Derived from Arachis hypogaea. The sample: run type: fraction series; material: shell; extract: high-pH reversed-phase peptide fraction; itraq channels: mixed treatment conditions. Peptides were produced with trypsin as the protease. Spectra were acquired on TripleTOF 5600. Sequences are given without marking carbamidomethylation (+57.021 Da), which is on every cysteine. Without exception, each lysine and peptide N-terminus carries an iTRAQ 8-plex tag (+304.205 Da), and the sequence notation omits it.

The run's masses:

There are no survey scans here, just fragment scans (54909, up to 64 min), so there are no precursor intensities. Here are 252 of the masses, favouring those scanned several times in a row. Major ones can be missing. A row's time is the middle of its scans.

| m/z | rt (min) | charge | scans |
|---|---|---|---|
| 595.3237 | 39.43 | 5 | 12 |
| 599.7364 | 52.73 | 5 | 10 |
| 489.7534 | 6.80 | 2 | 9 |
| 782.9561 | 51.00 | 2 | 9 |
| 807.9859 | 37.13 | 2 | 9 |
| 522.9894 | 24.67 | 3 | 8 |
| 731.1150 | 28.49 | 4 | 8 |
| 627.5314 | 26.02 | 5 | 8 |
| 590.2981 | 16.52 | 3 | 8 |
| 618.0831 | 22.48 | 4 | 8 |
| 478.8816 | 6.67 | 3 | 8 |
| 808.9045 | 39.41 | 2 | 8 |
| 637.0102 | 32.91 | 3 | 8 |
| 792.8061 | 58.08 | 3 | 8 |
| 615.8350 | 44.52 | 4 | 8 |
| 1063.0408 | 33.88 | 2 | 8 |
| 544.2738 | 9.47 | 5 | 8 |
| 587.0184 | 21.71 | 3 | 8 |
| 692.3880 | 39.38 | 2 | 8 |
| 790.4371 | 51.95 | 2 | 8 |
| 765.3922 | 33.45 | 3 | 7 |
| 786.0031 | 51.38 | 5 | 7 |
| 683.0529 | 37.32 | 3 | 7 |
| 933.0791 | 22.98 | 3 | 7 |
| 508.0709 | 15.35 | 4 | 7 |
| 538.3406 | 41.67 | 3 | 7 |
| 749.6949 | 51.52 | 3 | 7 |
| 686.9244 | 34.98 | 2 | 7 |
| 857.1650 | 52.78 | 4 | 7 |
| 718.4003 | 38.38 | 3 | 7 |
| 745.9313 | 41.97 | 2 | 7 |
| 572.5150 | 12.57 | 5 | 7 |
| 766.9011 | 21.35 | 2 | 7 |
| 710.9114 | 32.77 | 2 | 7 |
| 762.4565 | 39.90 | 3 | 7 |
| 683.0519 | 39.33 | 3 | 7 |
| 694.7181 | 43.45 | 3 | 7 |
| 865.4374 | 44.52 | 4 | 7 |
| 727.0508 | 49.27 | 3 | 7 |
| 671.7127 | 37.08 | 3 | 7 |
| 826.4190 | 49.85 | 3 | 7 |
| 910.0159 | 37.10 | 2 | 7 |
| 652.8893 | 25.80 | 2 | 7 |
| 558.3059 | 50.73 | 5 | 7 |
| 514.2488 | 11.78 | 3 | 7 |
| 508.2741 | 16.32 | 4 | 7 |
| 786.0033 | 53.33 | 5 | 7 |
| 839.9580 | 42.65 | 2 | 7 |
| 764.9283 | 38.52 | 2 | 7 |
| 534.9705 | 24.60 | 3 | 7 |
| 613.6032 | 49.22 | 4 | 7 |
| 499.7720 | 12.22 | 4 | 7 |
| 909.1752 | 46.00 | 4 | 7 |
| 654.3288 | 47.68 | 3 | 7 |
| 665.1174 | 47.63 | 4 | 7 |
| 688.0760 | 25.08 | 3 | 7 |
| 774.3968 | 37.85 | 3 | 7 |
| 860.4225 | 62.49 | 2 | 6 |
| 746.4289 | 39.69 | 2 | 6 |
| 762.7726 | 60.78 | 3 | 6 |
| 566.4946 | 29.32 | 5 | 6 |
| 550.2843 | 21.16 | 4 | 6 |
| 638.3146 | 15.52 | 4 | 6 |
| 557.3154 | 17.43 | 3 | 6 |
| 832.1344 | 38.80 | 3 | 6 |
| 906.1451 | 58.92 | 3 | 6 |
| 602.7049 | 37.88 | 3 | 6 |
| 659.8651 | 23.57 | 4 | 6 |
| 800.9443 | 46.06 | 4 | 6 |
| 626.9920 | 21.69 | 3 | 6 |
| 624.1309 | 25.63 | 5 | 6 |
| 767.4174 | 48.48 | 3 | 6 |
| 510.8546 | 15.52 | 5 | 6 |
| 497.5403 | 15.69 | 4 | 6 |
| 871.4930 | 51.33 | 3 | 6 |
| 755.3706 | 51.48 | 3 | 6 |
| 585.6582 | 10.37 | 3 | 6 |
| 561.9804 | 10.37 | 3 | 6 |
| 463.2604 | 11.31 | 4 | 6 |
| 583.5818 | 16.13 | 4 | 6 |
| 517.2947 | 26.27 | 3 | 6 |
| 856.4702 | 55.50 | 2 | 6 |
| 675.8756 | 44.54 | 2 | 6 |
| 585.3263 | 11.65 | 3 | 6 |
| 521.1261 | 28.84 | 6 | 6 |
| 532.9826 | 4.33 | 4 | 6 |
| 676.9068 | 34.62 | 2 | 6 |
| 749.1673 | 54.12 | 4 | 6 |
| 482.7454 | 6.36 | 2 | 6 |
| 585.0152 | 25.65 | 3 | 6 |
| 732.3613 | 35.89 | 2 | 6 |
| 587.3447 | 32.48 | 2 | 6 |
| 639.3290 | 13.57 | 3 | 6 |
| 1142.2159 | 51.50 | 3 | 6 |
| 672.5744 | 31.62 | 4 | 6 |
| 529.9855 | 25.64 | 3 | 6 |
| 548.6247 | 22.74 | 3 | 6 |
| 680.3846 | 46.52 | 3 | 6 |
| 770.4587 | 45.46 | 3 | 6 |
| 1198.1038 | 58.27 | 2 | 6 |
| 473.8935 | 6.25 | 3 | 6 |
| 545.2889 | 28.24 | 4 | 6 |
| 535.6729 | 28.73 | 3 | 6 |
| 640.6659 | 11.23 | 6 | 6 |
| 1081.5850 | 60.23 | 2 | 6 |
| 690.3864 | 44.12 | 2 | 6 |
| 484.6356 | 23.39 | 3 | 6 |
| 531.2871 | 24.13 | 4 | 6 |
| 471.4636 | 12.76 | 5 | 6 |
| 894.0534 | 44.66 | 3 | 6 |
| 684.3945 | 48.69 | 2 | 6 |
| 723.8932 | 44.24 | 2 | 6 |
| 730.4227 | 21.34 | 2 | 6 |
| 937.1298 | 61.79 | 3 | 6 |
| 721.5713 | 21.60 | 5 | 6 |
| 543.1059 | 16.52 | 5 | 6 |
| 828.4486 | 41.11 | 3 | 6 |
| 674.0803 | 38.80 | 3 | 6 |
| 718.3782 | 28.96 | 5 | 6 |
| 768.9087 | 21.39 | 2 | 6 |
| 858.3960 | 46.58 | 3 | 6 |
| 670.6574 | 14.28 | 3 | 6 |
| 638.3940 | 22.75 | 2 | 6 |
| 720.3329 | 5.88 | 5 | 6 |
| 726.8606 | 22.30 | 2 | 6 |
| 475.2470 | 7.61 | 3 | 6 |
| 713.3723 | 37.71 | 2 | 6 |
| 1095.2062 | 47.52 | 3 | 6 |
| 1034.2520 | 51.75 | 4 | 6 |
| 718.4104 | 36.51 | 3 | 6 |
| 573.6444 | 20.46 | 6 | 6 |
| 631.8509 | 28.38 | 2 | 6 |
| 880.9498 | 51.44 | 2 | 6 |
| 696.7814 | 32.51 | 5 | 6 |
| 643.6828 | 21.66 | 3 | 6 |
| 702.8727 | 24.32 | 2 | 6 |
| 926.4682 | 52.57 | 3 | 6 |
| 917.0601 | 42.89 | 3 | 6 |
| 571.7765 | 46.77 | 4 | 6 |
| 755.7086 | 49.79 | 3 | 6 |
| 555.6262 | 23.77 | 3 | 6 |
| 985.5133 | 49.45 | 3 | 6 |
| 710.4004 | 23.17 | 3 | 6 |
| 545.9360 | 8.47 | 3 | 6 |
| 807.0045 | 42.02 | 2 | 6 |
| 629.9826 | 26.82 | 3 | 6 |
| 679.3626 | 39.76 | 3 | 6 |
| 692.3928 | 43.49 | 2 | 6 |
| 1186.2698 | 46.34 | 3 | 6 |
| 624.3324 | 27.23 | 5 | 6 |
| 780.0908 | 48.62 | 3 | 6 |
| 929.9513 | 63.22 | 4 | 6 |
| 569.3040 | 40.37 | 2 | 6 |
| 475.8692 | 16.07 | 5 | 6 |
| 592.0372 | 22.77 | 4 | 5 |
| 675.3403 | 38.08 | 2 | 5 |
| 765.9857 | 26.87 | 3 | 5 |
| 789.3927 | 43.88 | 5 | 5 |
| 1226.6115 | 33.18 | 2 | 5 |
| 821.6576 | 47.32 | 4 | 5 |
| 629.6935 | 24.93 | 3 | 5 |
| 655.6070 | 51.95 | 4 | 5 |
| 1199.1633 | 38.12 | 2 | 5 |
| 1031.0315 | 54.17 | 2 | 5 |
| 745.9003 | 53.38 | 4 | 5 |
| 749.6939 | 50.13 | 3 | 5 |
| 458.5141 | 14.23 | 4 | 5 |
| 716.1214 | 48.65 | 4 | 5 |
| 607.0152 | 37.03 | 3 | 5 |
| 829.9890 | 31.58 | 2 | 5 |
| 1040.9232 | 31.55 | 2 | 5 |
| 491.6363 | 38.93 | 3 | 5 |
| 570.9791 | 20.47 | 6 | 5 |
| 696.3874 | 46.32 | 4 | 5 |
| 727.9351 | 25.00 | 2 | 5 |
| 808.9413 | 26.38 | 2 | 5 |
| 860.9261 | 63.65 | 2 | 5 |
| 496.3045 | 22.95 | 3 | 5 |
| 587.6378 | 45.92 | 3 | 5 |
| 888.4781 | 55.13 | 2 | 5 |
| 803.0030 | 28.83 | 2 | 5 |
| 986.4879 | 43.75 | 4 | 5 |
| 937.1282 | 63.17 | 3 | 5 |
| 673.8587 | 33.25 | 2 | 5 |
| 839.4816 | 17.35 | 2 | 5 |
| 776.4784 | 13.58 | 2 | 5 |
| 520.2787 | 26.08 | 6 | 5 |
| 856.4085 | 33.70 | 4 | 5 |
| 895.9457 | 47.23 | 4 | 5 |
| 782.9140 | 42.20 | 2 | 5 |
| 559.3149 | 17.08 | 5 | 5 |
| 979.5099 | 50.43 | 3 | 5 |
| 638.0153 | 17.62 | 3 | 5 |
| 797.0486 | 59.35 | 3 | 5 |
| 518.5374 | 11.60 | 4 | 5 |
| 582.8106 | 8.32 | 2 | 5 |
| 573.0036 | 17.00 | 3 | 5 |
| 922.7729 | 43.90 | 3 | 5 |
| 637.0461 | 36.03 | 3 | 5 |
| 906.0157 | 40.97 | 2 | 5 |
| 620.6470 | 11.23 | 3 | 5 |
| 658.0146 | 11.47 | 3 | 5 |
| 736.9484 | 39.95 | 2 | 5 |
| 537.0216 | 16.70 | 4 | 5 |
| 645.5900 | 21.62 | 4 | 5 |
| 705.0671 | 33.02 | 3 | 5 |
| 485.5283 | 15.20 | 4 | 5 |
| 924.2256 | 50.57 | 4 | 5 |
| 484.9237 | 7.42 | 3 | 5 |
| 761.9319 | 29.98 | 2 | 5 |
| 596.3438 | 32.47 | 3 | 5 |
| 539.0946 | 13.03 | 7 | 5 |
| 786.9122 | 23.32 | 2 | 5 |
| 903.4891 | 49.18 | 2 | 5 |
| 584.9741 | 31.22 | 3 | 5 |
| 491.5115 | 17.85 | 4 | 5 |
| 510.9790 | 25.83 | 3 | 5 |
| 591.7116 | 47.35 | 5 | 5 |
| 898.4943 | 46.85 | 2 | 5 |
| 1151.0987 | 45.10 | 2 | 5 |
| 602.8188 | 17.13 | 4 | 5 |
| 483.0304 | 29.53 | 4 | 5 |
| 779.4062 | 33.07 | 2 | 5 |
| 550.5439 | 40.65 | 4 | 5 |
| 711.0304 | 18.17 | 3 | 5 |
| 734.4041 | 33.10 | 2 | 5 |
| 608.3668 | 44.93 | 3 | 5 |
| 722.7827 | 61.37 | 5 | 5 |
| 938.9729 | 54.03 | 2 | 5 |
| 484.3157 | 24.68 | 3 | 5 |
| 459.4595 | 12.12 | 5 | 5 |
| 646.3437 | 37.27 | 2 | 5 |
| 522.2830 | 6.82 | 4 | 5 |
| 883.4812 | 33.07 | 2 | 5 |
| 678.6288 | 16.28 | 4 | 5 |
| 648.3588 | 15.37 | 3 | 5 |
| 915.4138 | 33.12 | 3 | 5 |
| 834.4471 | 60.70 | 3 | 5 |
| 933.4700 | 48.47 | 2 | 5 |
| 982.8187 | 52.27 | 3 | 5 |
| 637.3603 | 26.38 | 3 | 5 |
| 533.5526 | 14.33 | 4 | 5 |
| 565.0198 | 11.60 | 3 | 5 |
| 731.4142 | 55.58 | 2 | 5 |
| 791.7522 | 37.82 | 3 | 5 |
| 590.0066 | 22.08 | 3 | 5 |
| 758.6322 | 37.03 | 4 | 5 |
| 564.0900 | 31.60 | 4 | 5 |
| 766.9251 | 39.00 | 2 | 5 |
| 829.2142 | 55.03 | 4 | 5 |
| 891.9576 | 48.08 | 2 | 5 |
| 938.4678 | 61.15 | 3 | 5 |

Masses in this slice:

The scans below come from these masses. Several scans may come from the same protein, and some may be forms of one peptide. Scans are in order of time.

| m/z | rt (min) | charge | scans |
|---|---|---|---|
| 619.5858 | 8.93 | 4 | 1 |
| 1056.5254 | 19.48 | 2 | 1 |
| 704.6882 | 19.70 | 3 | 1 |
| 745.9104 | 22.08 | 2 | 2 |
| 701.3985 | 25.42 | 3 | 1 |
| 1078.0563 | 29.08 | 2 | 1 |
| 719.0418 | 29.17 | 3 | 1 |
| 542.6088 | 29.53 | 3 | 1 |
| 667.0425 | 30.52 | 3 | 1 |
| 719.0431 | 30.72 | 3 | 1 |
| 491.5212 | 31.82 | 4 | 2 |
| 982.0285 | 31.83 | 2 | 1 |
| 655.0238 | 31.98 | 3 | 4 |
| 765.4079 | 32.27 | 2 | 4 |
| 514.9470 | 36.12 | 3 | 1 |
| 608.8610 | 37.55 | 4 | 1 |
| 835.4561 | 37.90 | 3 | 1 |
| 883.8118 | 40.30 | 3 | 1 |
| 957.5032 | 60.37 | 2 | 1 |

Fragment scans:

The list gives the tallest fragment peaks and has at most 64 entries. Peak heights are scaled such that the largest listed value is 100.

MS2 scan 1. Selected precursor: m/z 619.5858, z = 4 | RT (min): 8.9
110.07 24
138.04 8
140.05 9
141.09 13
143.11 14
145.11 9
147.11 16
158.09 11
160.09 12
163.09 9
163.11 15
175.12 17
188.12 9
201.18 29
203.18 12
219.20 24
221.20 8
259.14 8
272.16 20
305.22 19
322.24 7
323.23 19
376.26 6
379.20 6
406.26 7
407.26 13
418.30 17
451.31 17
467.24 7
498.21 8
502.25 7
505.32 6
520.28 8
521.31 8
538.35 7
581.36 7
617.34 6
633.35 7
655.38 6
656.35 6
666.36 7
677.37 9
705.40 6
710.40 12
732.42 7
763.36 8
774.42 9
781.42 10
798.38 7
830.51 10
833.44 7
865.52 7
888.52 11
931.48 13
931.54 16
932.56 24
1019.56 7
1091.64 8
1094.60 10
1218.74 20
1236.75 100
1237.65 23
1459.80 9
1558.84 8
Top hit: LSTPNPRFNQLSTQTTPIR (about even)
Assignments: y1 at 175.12; y13^2 at 781.42; b1 at 418.30; b2 at 505.32; b9^2 at 666.36; b10 at 1459.80; b17^2 at 1094.60; y1-NH3 at 158.09

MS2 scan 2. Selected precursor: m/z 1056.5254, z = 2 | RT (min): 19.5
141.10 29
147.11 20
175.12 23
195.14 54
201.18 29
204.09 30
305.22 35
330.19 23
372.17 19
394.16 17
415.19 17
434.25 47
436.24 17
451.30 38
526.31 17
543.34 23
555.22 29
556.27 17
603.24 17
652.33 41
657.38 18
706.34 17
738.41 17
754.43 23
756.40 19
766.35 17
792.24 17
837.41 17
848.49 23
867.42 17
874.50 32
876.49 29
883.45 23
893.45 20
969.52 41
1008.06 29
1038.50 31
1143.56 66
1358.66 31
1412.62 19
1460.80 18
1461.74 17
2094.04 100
Top hit: ESMNTYLSQPNPVTAR (highly likely)
Assignments: y1 at 175.12; y5 at 543.34; y6 at 657.38; y7 at 754.43; y9 at 969.52; b1 at 434.25; b3 at 652.33; b5 at 867.42; b7 at 1143.56; b9 at 1358.66; y5-NH3 at 526.31

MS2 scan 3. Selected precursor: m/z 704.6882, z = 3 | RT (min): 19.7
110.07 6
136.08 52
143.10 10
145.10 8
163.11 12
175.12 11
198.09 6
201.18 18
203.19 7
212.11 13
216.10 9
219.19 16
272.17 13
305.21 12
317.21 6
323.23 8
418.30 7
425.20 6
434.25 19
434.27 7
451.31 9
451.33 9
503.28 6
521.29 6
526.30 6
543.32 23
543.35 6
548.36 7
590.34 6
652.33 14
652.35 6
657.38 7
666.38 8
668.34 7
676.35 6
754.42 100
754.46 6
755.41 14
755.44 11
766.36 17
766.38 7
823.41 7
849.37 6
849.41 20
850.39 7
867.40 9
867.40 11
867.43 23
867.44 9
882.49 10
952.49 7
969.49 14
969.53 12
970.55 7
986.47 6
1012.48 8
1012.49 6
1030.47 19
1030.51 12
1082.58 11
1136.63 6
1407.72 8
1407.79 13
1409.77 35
Same neutral mass as scan 2, in a different charge state and at about the same time. Shared peaks include that scan's b1, b3, b5, y1, y5, y6, y7 and y9.
Top hit: ESMNTYLSQPNPVTAR (almost certain)
Assignments: y1 at 175.12; y5 at 543.32; y6 at 657.38; y7 at 754.42; y8 at 882.49; y9 at 969.53; y10 at 1082.58; b1 at 434.25; b2 at 521.29; b3 at 652.33; b4 at 766.38; b5 at 867.43; b6 at 1030.47; y5-NH3 at 526.30; y9-NH3 at 952.49; b2-H2O at 503.28; b5-H2O at 849.41; b5-NH3 at 850.39; b6-H2O at 1012.48; int. NT-H2O at 198.09; int. NT at 216.10; imm(Y) at 136.08; tag ion at 305.21

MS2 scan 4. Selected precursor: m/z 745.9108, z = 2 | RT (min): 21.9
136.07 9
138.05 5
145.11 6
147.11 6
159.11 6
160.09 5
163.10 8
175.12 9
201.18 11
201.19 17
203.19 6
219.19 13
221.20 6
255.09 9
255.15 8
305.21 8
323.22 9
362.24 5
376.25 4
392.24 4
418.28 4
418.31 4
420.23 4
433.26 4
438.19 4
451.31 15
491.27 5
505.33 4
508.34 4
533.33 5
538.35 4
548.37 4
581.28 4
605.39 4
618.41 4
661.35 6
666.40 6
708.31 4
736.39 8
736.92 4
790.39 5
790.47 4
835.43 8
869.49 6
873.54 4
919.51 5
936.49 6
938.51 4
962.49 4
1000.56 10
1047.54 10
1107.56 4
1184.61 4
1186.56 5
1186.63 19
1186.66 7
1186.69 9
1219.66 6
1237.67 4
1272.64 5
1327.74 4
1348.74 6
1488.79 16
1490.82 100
Top hit: GEMNVTLGIPR (highly likely)
Assignments: y1 at 175.12; y9 at 1000.56; b1 at 362.24; b2 at 491.27; b5 at 835.43; b6 at 936.49; b9 at 1219.66; y2-NH3 at 255.15; precursor-H2O^2 at 736.92; precursor at 1490.82

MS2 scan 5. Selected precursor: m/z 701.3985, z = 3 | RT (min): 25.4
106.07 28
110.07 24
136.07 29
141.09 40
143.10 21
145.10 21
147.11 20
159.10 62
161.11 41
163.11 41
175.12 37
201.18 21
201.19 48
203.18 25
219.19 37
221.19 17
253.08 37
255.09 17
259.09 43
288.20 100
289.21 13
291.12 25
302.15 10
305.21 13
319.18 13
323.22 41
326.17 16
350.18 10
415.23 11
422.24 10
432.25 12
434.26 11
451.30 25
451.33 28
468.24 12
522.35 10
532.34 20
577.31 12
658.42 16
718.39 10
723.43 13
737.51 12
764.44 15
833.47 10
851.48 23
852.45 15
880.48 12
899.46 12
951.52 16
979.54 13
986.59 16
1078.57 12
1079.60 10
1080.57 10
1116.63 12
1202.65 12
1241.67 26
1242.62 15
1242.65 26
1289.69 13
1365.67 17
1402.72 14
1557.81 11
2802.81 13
Top hit: KYTDAEQLLLSGR (more likely than not)
Assignments: y1 at 175.12; y6 at 658.42; y11 at 1202.65; y12 at 1365.67; b1 at 737.51; b4 at 1116.63; y3-NH3 at 302.15; y4-NH3 at 415.23; imm(Y) at 136.07; tag ion at 305.21

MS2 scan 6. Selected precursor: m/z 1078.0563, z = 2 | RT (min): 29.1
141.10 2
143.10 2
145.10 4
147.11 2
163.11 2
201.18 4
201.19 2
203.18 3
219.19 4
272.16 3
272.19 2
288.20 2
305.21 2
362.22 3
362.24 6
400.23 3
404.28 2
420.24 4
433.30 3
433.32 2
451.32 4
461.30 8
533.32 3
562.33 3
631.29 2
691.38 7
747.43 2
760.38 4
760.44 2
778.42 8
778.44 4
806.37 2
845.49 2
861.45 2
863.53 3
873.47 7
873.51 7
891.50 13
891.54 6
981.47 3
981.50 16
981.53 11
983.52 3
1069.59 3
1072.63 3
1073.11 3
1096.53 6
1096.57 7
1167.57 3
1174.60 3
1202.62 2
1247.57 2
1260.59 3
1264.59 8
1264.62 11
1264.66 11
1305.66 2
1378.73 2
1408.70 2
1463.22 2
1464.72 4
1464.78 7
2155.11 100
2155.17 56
Top hit: GVTESIPAN[+0.9840]SFLAYQPR (almost certain)
Assignments: y2 at 272.16; y3 at 400.23; y8 at 981.50; y9 at 1096.53; y10 at 1167.57; y11 at 1264.62; y13 at 1464.72; b1 at 362.24; b2 at 461.30; b4 at 691.38; b5 at 778.42; b6 at 891.50; b9 at 1174.60; b11 at 1408.70; y11-NH3 at 1247.57; b6-H2O at 873.51; a2 at 433.30; precursor at 2155.11; tag ion at 305.21

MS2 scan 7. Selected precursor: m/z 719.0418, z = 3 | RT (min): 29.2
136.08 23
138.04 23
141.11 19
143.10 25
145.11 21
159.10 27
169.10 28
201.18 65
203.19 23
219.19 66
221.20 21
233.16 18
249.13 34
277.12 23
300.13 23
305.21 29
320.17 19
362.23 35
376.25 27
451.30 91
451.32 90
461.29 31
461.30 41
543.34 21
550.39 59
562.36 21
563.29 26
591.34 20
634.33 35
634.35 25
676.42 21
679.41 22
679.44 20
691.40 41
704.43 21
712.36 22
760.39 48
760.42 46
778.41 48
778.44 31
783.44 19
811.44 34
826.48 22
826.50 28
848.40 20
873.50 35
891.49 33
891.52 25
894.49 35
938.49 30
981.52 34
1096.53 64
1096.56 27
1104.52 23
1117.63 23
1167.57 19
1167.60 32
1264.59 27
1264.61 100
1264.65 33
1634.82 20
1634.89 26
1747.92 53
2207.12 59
Same neutral mass as scan 6, at another charge and at about the same time. Recurring here: that scan's b1, b2, b5, y8, y9, y10 and y11.
Top hit: GVTESIPAN[+0.9840]SFLAYQPR (almost certain)
Assignments: y4 at 563.29; y5 at 634.33; y7 at 894.49; y8 at 981.52; y9 at 1096.53; y10 at 1167.57; y11 at 1264.61; b1 at 362.23; b2 at 461.30; b4 at 691.40; b5 at 778.41; b6 at 891.52; b5-H2O at 760.42; b6-H2O at 873.50; imm(Y) at 136.08; tag ion at 305.21

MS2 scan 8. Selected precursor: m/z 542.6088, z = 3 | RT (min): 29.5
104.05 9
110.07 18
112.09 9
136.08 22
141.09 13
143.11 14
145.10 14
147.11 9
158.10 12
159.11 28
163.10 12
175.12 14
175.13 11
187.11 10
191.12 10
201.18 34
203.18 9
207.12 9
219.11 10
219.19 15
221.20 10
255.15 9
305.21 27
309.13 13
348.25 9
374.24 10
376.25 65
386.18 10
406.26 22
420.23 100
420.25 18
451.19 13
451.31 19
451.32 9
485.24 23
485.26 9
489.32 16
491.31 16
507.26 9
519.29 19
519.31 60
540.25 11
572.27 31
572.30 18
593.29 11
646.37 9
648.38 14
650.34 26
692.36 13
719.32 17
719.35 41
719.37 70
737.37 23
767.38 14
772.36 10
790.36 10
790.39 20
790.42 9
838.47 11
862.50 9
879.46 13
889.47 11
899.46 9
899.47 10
Top hit: unassigned

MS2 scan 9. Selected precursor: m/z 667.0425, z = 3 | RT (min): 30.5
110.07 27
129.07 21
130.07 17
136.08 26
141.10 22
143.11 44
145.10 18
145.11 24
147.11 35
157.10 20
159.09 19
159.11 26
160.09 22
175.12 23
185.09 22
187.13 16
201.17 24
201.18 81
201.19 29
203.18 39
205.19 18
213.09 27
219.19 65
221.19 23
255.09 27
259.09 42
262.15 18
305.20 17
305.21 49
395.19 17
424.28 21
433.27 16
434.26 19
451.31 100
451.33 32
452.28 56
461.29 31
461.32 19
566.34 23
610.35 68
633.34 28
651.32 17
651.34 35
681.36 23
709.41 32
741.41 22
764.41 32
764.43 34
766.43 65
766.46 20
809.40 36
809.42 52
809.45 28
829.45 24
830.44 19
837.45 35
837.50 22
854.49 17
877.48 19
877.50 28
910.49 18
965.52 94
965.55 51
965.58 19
Top hit: AGMSLLVIDTENK (highly likely)
Assignments: y1 at 451.31; y5 at 910.49; b2 at 433.27; b4 at 651.34; b5 at 764.43; b6 at 877.50; y10-H2O^2 at 709.41; b4-H2O at 633.34; tag ion at 305.21

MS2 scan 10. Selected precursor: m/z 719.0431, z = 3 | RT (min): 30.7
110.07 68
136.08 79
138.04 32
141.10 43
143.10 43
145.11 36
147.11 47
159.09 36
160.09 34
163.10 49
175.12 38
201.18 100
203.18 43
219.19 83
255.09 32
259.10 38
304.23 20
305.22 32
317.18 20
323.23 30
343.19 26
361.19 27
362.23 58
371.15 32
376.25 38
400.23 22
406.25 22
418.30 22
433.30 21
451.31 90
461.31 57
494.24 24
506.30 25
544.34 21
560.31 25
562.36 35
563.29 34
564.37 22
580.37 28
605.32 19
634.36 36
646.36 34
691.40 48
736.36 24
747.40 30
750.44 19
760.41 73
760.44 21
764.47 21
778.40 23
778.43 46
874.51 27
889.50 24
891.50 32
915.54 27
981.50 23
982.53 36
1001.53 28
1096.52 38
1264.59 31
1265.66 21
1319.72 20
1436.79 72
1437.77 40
Same precursor as scan 7, but 2 min later. Shared peaks include scan 7's b1, b2, b4, b6, y4 and y8.
Top hit: GVTESIPAN[+0.9840]SFLAYQPR (highly likely); or GVTESIPANSFLAYQPR isolated at M+1 (less likely)
A deamidated peptide is hard to tell from a heavier isotope of the unmodified one.
Assignments for the leading candidate: y3 at 400.23; y4 at 563.29; y8 at 981.50; b1 at 362.23; b2 at 461.31; b3 at 562.36; b4 at 691.40; b5 at 778.43; b6 at 891.50; b3-H2O at 544.34; b5-H2O at 760.41; imm(Y) at 136.08

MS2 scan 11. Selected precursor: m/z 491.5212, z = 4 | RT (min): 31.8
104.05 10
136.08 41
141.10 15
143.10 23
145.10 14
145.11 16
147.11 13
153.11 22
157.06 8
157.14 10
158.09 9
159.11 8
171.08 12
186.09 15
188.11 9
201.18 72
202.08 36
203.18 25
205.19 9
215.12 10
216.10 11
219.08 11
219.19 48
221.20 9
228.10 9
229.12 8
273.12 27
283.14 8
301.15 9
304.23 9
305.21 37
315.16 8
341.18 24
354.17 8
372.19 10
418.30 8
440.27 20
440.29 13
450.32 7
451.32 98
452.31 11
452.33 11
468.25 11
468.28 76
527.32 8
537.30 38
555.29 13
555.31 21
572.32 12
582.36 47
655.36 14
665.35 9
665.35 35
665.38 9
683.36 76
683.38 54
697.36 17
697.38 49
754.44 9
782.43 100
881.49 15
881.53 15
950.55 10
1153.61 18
Top hit: YSQVVSNALDMK (almost certain)
Assignments: y1 at 451.32; y2 at 582.36; y3 at 697.38; b1 at 468.28; b2 at 555.31; b3 at 683.36; b4 at 782.43; b5 at 881.49; b8 at 1153.61; b2-H2O at 537.30; b3-H2O at 665.35; a2 at 527.32; a3 at 655.36; a4 at 754.44; int. NA at 186.09; int. SN at 202.08; int. SQ at 216.10; int. LD at 229.12; int. SNA at 273.12; int. VSN at 301.15; int. SQV at 315.16; int. VSNA at 372.19; imm(M) at 104.05; imm(Y) at 136.08; tag ion at 305.21

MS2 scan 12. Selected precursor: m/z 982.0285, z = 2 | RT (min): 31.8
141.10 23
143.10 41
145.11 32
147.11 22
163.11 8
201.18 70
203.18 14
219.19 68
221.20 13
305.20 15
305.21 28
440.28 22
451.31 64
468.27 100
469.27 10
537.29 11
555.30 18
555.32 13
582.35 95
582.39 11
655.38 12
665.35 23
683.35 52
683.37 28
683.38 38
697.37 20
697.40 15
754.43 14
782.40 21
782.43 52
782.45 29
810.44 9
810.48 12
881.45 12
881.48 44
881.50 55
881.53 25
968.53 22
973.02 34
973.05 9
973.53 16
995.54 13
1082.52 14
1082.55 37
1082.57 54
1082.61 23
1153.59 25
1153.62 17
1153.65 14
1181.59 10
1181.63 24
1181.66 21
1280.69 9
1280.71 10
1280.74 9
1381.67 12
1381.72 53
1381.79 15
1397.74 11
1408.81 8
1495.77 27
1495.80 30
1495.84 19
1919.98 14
The same neutral mass as scan 11, at another charge and at about the same time. The peaks in common include that scan's b2, b3, b4, b5, b8, y1, y2 and y3.
Top hit: YSQVVSNALDMK (almost certain)
Assignments: y1 at 451.31; y2 at 582.35; y3 at 697.40; y4 at 810.48; y6 at 995.54; y8 at 1181.66; y9 at 1280.71; y10 at 1408.81; y11 at 1495.80; b1 at 468.27; b2 at 555.32; b3 at 683.37; b4 at 782.43; b5 at 881.50; b6 at 968.53; b7 at 1082.57; b8 at 1153.62; b10 at 1381.72; b2-H2O at 537.29; b3-H2O at 665.35; b11-NH3 at 1495.77; a1 at 440.28; a3 at 655.38; precursor-H2O^2 at 973.05; precursor-NH3^2 at 973.53

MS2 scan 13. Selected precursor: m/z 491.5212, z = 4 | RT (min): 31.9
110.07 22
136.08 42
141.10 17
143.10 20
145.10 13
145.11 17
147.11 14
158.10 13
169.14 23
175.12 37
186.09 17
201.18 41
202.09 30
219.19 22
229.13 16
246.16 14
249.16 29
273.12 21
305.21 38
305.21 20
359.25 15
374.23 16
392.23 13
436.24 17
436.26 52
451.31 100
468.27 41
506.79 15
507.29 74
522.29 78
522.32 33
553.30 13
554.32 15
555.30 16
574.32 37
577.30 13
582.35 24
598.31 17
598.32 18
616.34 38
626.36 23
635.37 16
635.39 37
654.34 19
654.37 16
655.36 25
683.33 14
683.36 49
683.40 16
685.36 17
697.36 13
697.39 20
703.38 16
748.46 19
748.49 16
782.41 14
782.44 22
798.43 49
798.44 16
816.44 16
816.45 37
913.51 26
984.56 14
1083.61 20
Same precursor as scan 11 and at about the same time. Recurring here: scan 11's b1, b2, b3, b4, y1, y2 and y3.
Top hit: YSQVVSNALDMK (almost certain)
Assignments: y1 at 451.31; y2 at 582.35; y3 at 697.39; b1 at 468.27; b2 at 555.30; b3 at 683.36; b4 at 782.44; a3 at 655.36; int. SNA at 273.12; imm(Y) at 136.08; tag ion at 305.21

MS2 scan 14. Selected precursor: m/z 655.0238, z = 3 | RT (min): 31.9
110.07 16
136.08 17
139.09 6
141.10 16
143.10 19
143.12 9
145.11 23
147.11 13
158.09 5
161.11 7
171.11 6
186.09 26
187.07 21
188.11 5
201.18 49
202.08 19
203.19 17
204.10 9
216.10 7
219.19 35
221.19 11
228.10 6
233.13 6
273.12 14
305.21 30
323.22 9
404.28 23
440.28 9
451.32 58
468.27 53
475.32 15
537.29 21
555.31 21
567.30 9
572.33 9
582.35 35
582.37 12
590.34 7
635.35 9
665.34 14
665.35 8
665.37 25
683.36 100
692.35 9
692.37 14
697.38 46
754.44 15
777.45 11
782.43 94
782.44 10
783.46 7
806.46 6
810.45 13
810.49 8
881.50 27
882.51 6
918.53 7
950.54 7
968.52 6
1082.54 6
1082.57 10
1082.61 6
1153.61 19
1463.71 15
The same neutral mass as scan 11, in a different charge state and at about the same time. Shared peaks include that scan's b2, b3, b4, b5, b8, y1, y2 and y3.
Top hit: YSQVVSNALDMK (almost certain)
Assignments: y1 at 451.32; y2 at 582.35; y3 at 697.38; b1 at 468.27; b2 at 555.31; b3 at 683.36; b4 at 782.44; b5 at 881.50; b6 at 968.52; b7 at 1082.57; b8 at 1153.61; b2-H2O at 537.29; b3-H2O at 665.35; a1 at 440.28; int. SNA at 273.12; imm(Y) at 136.08; tag ion at 305.21

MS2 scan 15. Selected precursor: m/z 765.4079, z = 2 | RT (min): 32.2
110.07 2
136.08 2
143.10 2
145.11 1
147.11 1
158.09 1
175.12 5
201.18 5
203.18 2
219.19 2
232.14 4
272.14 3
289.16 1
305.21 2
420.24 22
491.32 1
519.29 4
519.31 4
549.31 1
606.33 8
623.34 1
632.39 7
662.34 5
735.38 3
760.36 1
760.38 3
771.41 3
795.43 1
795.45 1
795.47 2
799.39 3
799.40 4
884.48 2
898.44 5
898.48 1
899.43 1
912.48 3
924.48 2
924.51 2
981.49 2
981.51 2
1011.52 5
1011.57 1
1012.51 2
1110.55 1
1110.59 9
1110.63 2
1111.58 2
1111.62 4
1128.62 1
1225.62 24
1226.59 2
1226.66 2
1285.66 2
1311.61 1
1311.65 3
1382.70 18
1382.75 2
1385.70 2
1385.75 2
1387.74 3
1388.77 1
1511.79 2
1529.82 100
Top hit: DVLYEGFLNR (almost certain)
Assignments: y1 at 175.12; y2 at 289.16; y4 at 549.31; y5 at 606.33; y6 at 735.38; y7 at 898.44; y8 at 1011.52; y9 at 1110.59; b1 at 420.24; b2 at 519.31; b3 at 632.39; b4 at 795.45; b5 at 924.51; b6 at 981.51; y1-NH3 at 158.09; y2-NH3 at 272.14; a2 at 491.32; precursor at 1529.82; imm(Y) at 136.08; tag ion at 305.21

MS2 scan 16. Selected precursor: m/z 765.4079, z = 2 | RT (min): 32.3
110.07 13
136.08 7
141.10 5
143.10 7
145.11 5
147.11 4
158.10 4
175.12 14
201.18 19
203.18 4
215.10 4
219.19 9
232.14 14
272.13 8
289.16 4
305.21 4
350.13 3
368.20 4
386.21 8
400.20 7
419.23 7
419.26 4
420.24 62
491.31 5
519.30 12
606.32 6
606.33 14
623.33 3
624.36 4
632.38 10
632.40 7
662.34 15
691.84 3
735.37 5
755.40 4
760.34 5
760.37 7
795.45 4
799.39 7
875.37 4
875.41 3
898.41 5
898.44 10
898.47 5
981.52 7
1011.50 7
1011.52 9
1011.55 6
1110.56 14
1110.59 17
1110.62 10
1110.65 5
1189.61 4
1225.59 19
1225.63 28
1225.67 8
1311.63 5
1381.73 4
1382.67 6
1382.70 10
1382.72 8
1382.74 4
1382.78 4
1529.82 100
The same precursor as scan 15 and at about the same time. Recurring here: that scan's b6, y1, y2, y5, y6, y7, y8 and y9.
Top hit: DVLYEGFLNR (almost certain)
Assignments: y1 at 175.12; y2 at 289.16; y5 at 606.33; y6 at 735.37; y6^2 at 368.20; y7 at 898.44; y8 at 1011.52; y9 at 1110.59; b1 at 420.24; b2 at 519.30; b3 at 632.40; b4 at 795.45; b6 at 981.52; y2-NH3 at 272.13; a2 at 491.31; precursor at 1529.82; int. YEG at 350.13; imm(Y) at 136.08

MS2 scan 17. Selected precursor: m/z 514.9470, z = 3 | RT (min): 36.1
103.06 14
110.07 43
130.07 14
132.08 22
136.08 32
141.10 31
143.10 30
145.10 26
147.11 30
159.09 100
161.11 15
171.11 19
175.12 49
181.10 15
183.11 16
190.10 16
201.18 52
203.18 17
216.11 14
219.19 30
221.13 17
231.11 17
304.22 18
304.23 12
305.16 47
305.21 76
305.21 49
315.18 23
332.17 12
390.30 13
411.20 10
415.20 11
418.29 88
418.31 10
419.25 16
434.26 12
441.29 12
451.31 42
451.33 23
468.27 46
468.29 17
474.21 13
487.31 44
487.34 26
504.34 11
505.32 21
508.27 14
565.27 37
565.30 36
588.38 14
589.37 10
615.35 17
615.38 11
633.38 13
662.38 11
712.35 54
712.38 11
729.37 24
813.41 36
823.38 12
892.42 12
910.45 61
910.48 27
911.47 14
Top hit: ISQPTFGWFR (almost certain)
Assignments: y1 at 175.12; y3 at 508.27; y4 at 565.30; y5 at 712.35; y6 at 813.41; y7 at 910.45; b1 at 418.29; b2 at 505.32; b3 at 633.38; y2-NH3 at 305.16; y7-H2O at 892.42; b2-H2O at 487.31; b3-H2O at 615.38; a1 at 390.30; imm(W) at 159.09; tag ion at 305.21

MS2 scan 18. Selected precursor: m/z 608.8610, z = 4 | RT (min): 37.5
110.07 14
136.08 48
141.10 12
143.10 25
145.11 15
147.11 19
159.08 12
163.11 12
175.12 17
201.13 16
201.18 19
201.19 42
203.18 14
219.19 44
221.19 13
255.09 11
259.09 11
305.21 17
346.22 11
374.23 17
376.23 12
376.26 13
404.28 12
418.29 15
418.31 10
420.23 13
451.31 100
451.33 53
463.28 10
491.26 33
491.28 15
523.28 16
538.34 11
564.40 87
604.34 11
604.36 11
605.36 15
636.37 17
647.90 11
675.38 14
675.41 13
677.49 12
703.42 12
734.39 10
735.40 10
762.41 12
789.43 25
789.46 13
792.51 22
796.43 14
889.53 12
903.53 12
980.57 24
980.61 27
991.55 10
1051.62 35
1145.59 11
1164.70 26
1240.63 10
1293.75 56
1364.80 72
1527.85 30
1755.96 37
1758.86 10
Top hit: KQDAIEAYIDIIK (almost certain)
Assignments: y1 at 451.31; y2 at 564.40; y3 at 677.49; y4 at 792.51; b3 at 980.61; b4 at 1051.62; b5 at 1164.70; b6 at 1293.75; b7 at 1364.80; b8 at 1527.85; b10 at 1755.96; precursor-H2O^4 at 604.36; imm(Y) at 136.08

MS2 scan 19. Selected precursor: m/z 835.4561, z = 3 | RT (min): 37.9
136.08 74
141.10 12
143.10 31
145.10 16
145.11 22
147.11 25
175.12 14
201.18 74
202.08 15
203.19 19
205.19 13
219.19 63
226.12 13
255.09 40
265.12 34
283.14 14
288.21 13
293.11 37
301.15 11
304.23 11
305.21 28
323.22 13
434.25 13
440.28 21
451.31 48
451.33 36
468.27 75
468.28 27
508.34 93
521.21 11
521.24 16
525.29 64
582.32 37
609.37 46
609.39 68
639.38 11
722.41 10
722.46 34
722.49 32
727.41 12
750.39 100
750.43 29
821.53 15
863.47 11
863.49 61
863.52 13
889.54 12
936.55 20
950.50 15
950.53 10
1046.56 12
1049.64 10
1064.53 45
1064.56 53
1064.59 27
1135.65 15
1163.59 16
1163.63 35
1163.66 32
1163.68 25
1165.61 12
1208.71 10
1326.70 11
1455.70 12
Top hit: YGPQISNVYELDVITGK (almost certain)
Assignments: y1 at 451.33; y2 at 508.34; y3 at 609.39; y4 at 722.46; y5 at 821.53; y6 at 936.55; y7 at 1049.64; b1 at 468.27; b2 at 525.29; b4 at 750.39; b5 at 863.49; b6 at 950.53; b7 at 1064.56; b8 at 1163.63; b9 at 1326.70; b7-H2O at 1046.56; a1 at 440.28; a4 at 722.41; int. GPQ at 283.14; int. SNV at 301.15; imm(Y) at 136.08; tag ion at 305.21

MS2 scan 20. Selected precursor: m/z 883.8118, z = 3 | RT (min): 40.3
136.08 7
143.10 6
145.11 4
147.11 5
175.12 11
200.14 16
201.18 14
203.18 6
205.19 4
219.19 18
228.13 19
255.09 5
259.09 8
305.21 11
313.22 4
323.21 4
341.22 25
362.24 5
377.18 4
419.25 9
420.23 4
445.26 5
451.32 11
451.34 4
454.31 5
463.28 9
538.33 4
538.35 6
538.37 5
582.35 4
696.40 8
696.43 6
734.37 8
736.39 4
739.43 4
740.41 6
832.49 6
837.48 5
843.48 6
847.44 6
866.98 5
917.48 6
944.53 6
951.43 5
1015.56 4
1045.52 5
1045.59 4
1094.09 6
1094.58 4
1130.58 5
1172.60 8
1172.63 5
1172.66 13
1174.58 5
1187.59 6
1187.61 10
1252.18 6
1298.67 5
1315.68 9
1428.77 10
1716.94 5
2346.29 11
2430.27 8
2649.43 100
Top hit: GTPLEDQKPVEIWEMIR (almost certain)
Assignments: y1 at 175.12; y3 at 419.25; y5 at 734.37; y6 at 847.44; y9 at 1172.63; y11^2 at 866.98; y15^2 at 1094.09; b1 at 362.24; b2 at 463.28; b6 at 917.48; b8^2 at 739.43; b10^2 at 837.48; b2-H2O at 445.26; tag ion at 305.21

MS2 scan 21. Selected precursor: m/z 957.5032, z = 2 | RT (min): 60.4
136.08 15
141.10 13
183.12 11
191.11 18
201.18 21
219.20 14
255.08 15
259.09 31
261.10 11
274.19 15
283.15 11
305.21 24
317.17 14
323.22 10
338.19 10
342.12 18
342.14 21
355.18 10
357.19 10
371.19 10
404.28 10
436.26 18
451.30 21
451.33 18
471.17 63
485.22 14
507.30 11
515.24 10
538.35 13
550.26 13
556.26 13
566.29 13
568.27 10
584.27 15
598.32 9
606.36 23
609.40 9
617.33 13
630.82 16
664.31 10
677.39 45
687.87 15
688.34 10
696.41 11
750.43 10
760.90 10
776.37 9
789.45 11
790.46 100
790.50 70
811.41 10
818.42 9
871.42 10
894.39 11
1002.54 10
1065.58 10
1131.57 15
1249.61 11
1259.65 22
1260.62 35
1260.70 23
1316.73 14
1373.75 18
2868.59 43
Top hit: MAVAIPDEEIFYLV (almost certain)
Assignments: b1 at 436.26; b2 at 507.30; b3 at 606.36; b4 at 677.39; b5 at 790.46; b7 at 1002.54; b9 at 1260.62; b10 at 1373.75; int. PDEE at 471.17; imm(Y) at 136.08; tag ion at 305.21

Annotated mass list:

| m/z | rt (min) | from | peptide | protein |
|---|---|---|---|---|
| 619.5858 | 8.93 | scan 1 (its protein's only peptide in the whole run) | LSTPNPRFNQLSTQTTPIR (uncertain) | Uncharacterized protein (A0A6B9VDY2), if the peptide is right (rests on one peptide) |
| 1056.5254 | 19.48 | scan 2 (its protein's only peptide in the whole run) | ESMNTYLSQPNPVTAR | Acyl-coenzyme A oxidase (A0A444ZXA6) (rests on one peptide) |
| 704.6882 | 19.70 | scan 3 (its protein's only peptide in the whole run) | ESMNTYLSQPNPVTAR | Acyl-coenzyme A oxidase (A0A444ZXA6) (rests on one peptide) |
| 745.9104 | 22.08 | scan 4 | GEMNVTLGIPR | DNA-directed RNA polymerase subunit (A0A445EDP3) |
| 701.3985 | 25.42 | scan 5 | KYTDAEQLLLSGR (uncertain) | Signal recognition particle subunit SRP72 (A0A445DLY7), if the peptide is right |
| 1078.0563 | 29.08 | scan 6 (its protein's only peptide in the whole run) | GVTESIPAN[+0.9840]SFLAYQPR | NADP-dependent oxidoreductase domain-containing protein (A0A445CNX1) (rests on one peptide) |
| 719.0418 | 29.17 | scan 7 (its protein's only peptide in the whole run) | GVTESIPAN[+0.9840]SFLAYQPR | NADP-dependent oxidoreductase domain-containing protein (A0A445CNX1) (rests on one peptide) |
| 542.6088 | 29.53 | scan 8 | unassigned | - |
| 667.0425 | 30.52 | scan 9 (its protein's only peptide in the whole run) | AGMSLLVIDTENK | Mg-protoporphyrin IX chelatase (A0A444Z872) (rests on one peptide) |
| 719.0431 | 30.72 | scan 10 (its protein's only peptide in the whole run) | GVTESIPAN[+0.9840]SFLAYQPR | NADP-dependent oxidoreductase domain-containing protein (A0A445CNX1) (rests on one peptide) |
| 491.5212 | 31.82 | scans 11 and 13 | YSQVVSNALDMK | 40S ribosomal protein S18 (A0A445BDE3) |
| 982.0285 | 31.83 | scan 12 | YSQVVSNALDMK | 40S ribosomal protein S18 (A0A445BDE3) |
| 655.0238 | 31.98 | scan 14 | YSQVVSNALDMK | 40S ribosomal protein S18 (A0A445BDE3) |
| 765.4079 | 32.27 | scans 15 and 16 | DVLYEGFLNR | cytokinin dehydrogenase (A0A445ENX5) |
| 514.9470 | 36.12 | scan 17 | ISQPTFGWFR | DNA-directed RNA polymerase subunit (A0A445EDP3) |
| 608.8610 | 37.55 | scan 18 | KQDAIEAYIDIIK | Signal recognition particle subunit SRP72 (A0A445DLY7) |
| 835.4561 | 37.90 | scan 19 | YGPQISNVYELDVITGK | cytokinin dehydrogenase (A0A445ENX5) |
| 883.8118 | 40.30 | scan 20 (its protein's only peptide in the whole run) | GTPLEDQKPVEIWEMIR | biotin synthase (A0A444XR09) (rests on one peptide) |
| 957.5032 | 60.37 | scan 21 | MAVAIPDEEIFYLV | cytokinin dehydrogenase (A0A445ENX5) |

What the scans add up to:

- Scans 4 and 17: 2 peptides of DNA-directed RNA polymerase subunit (Ahy_A02g007728, A0A445EDP3). These scans cover residues 201-210 and 1150-1160 of its 1655 residues.
- Scans 15, 16, 19 and 21: 3 peptides of cytokinin dehydrogenase (Ahy_A01g001621, A0A445ENX5). These scans cover residues 200-216, 366-375 and 442-455 of its 532 residues.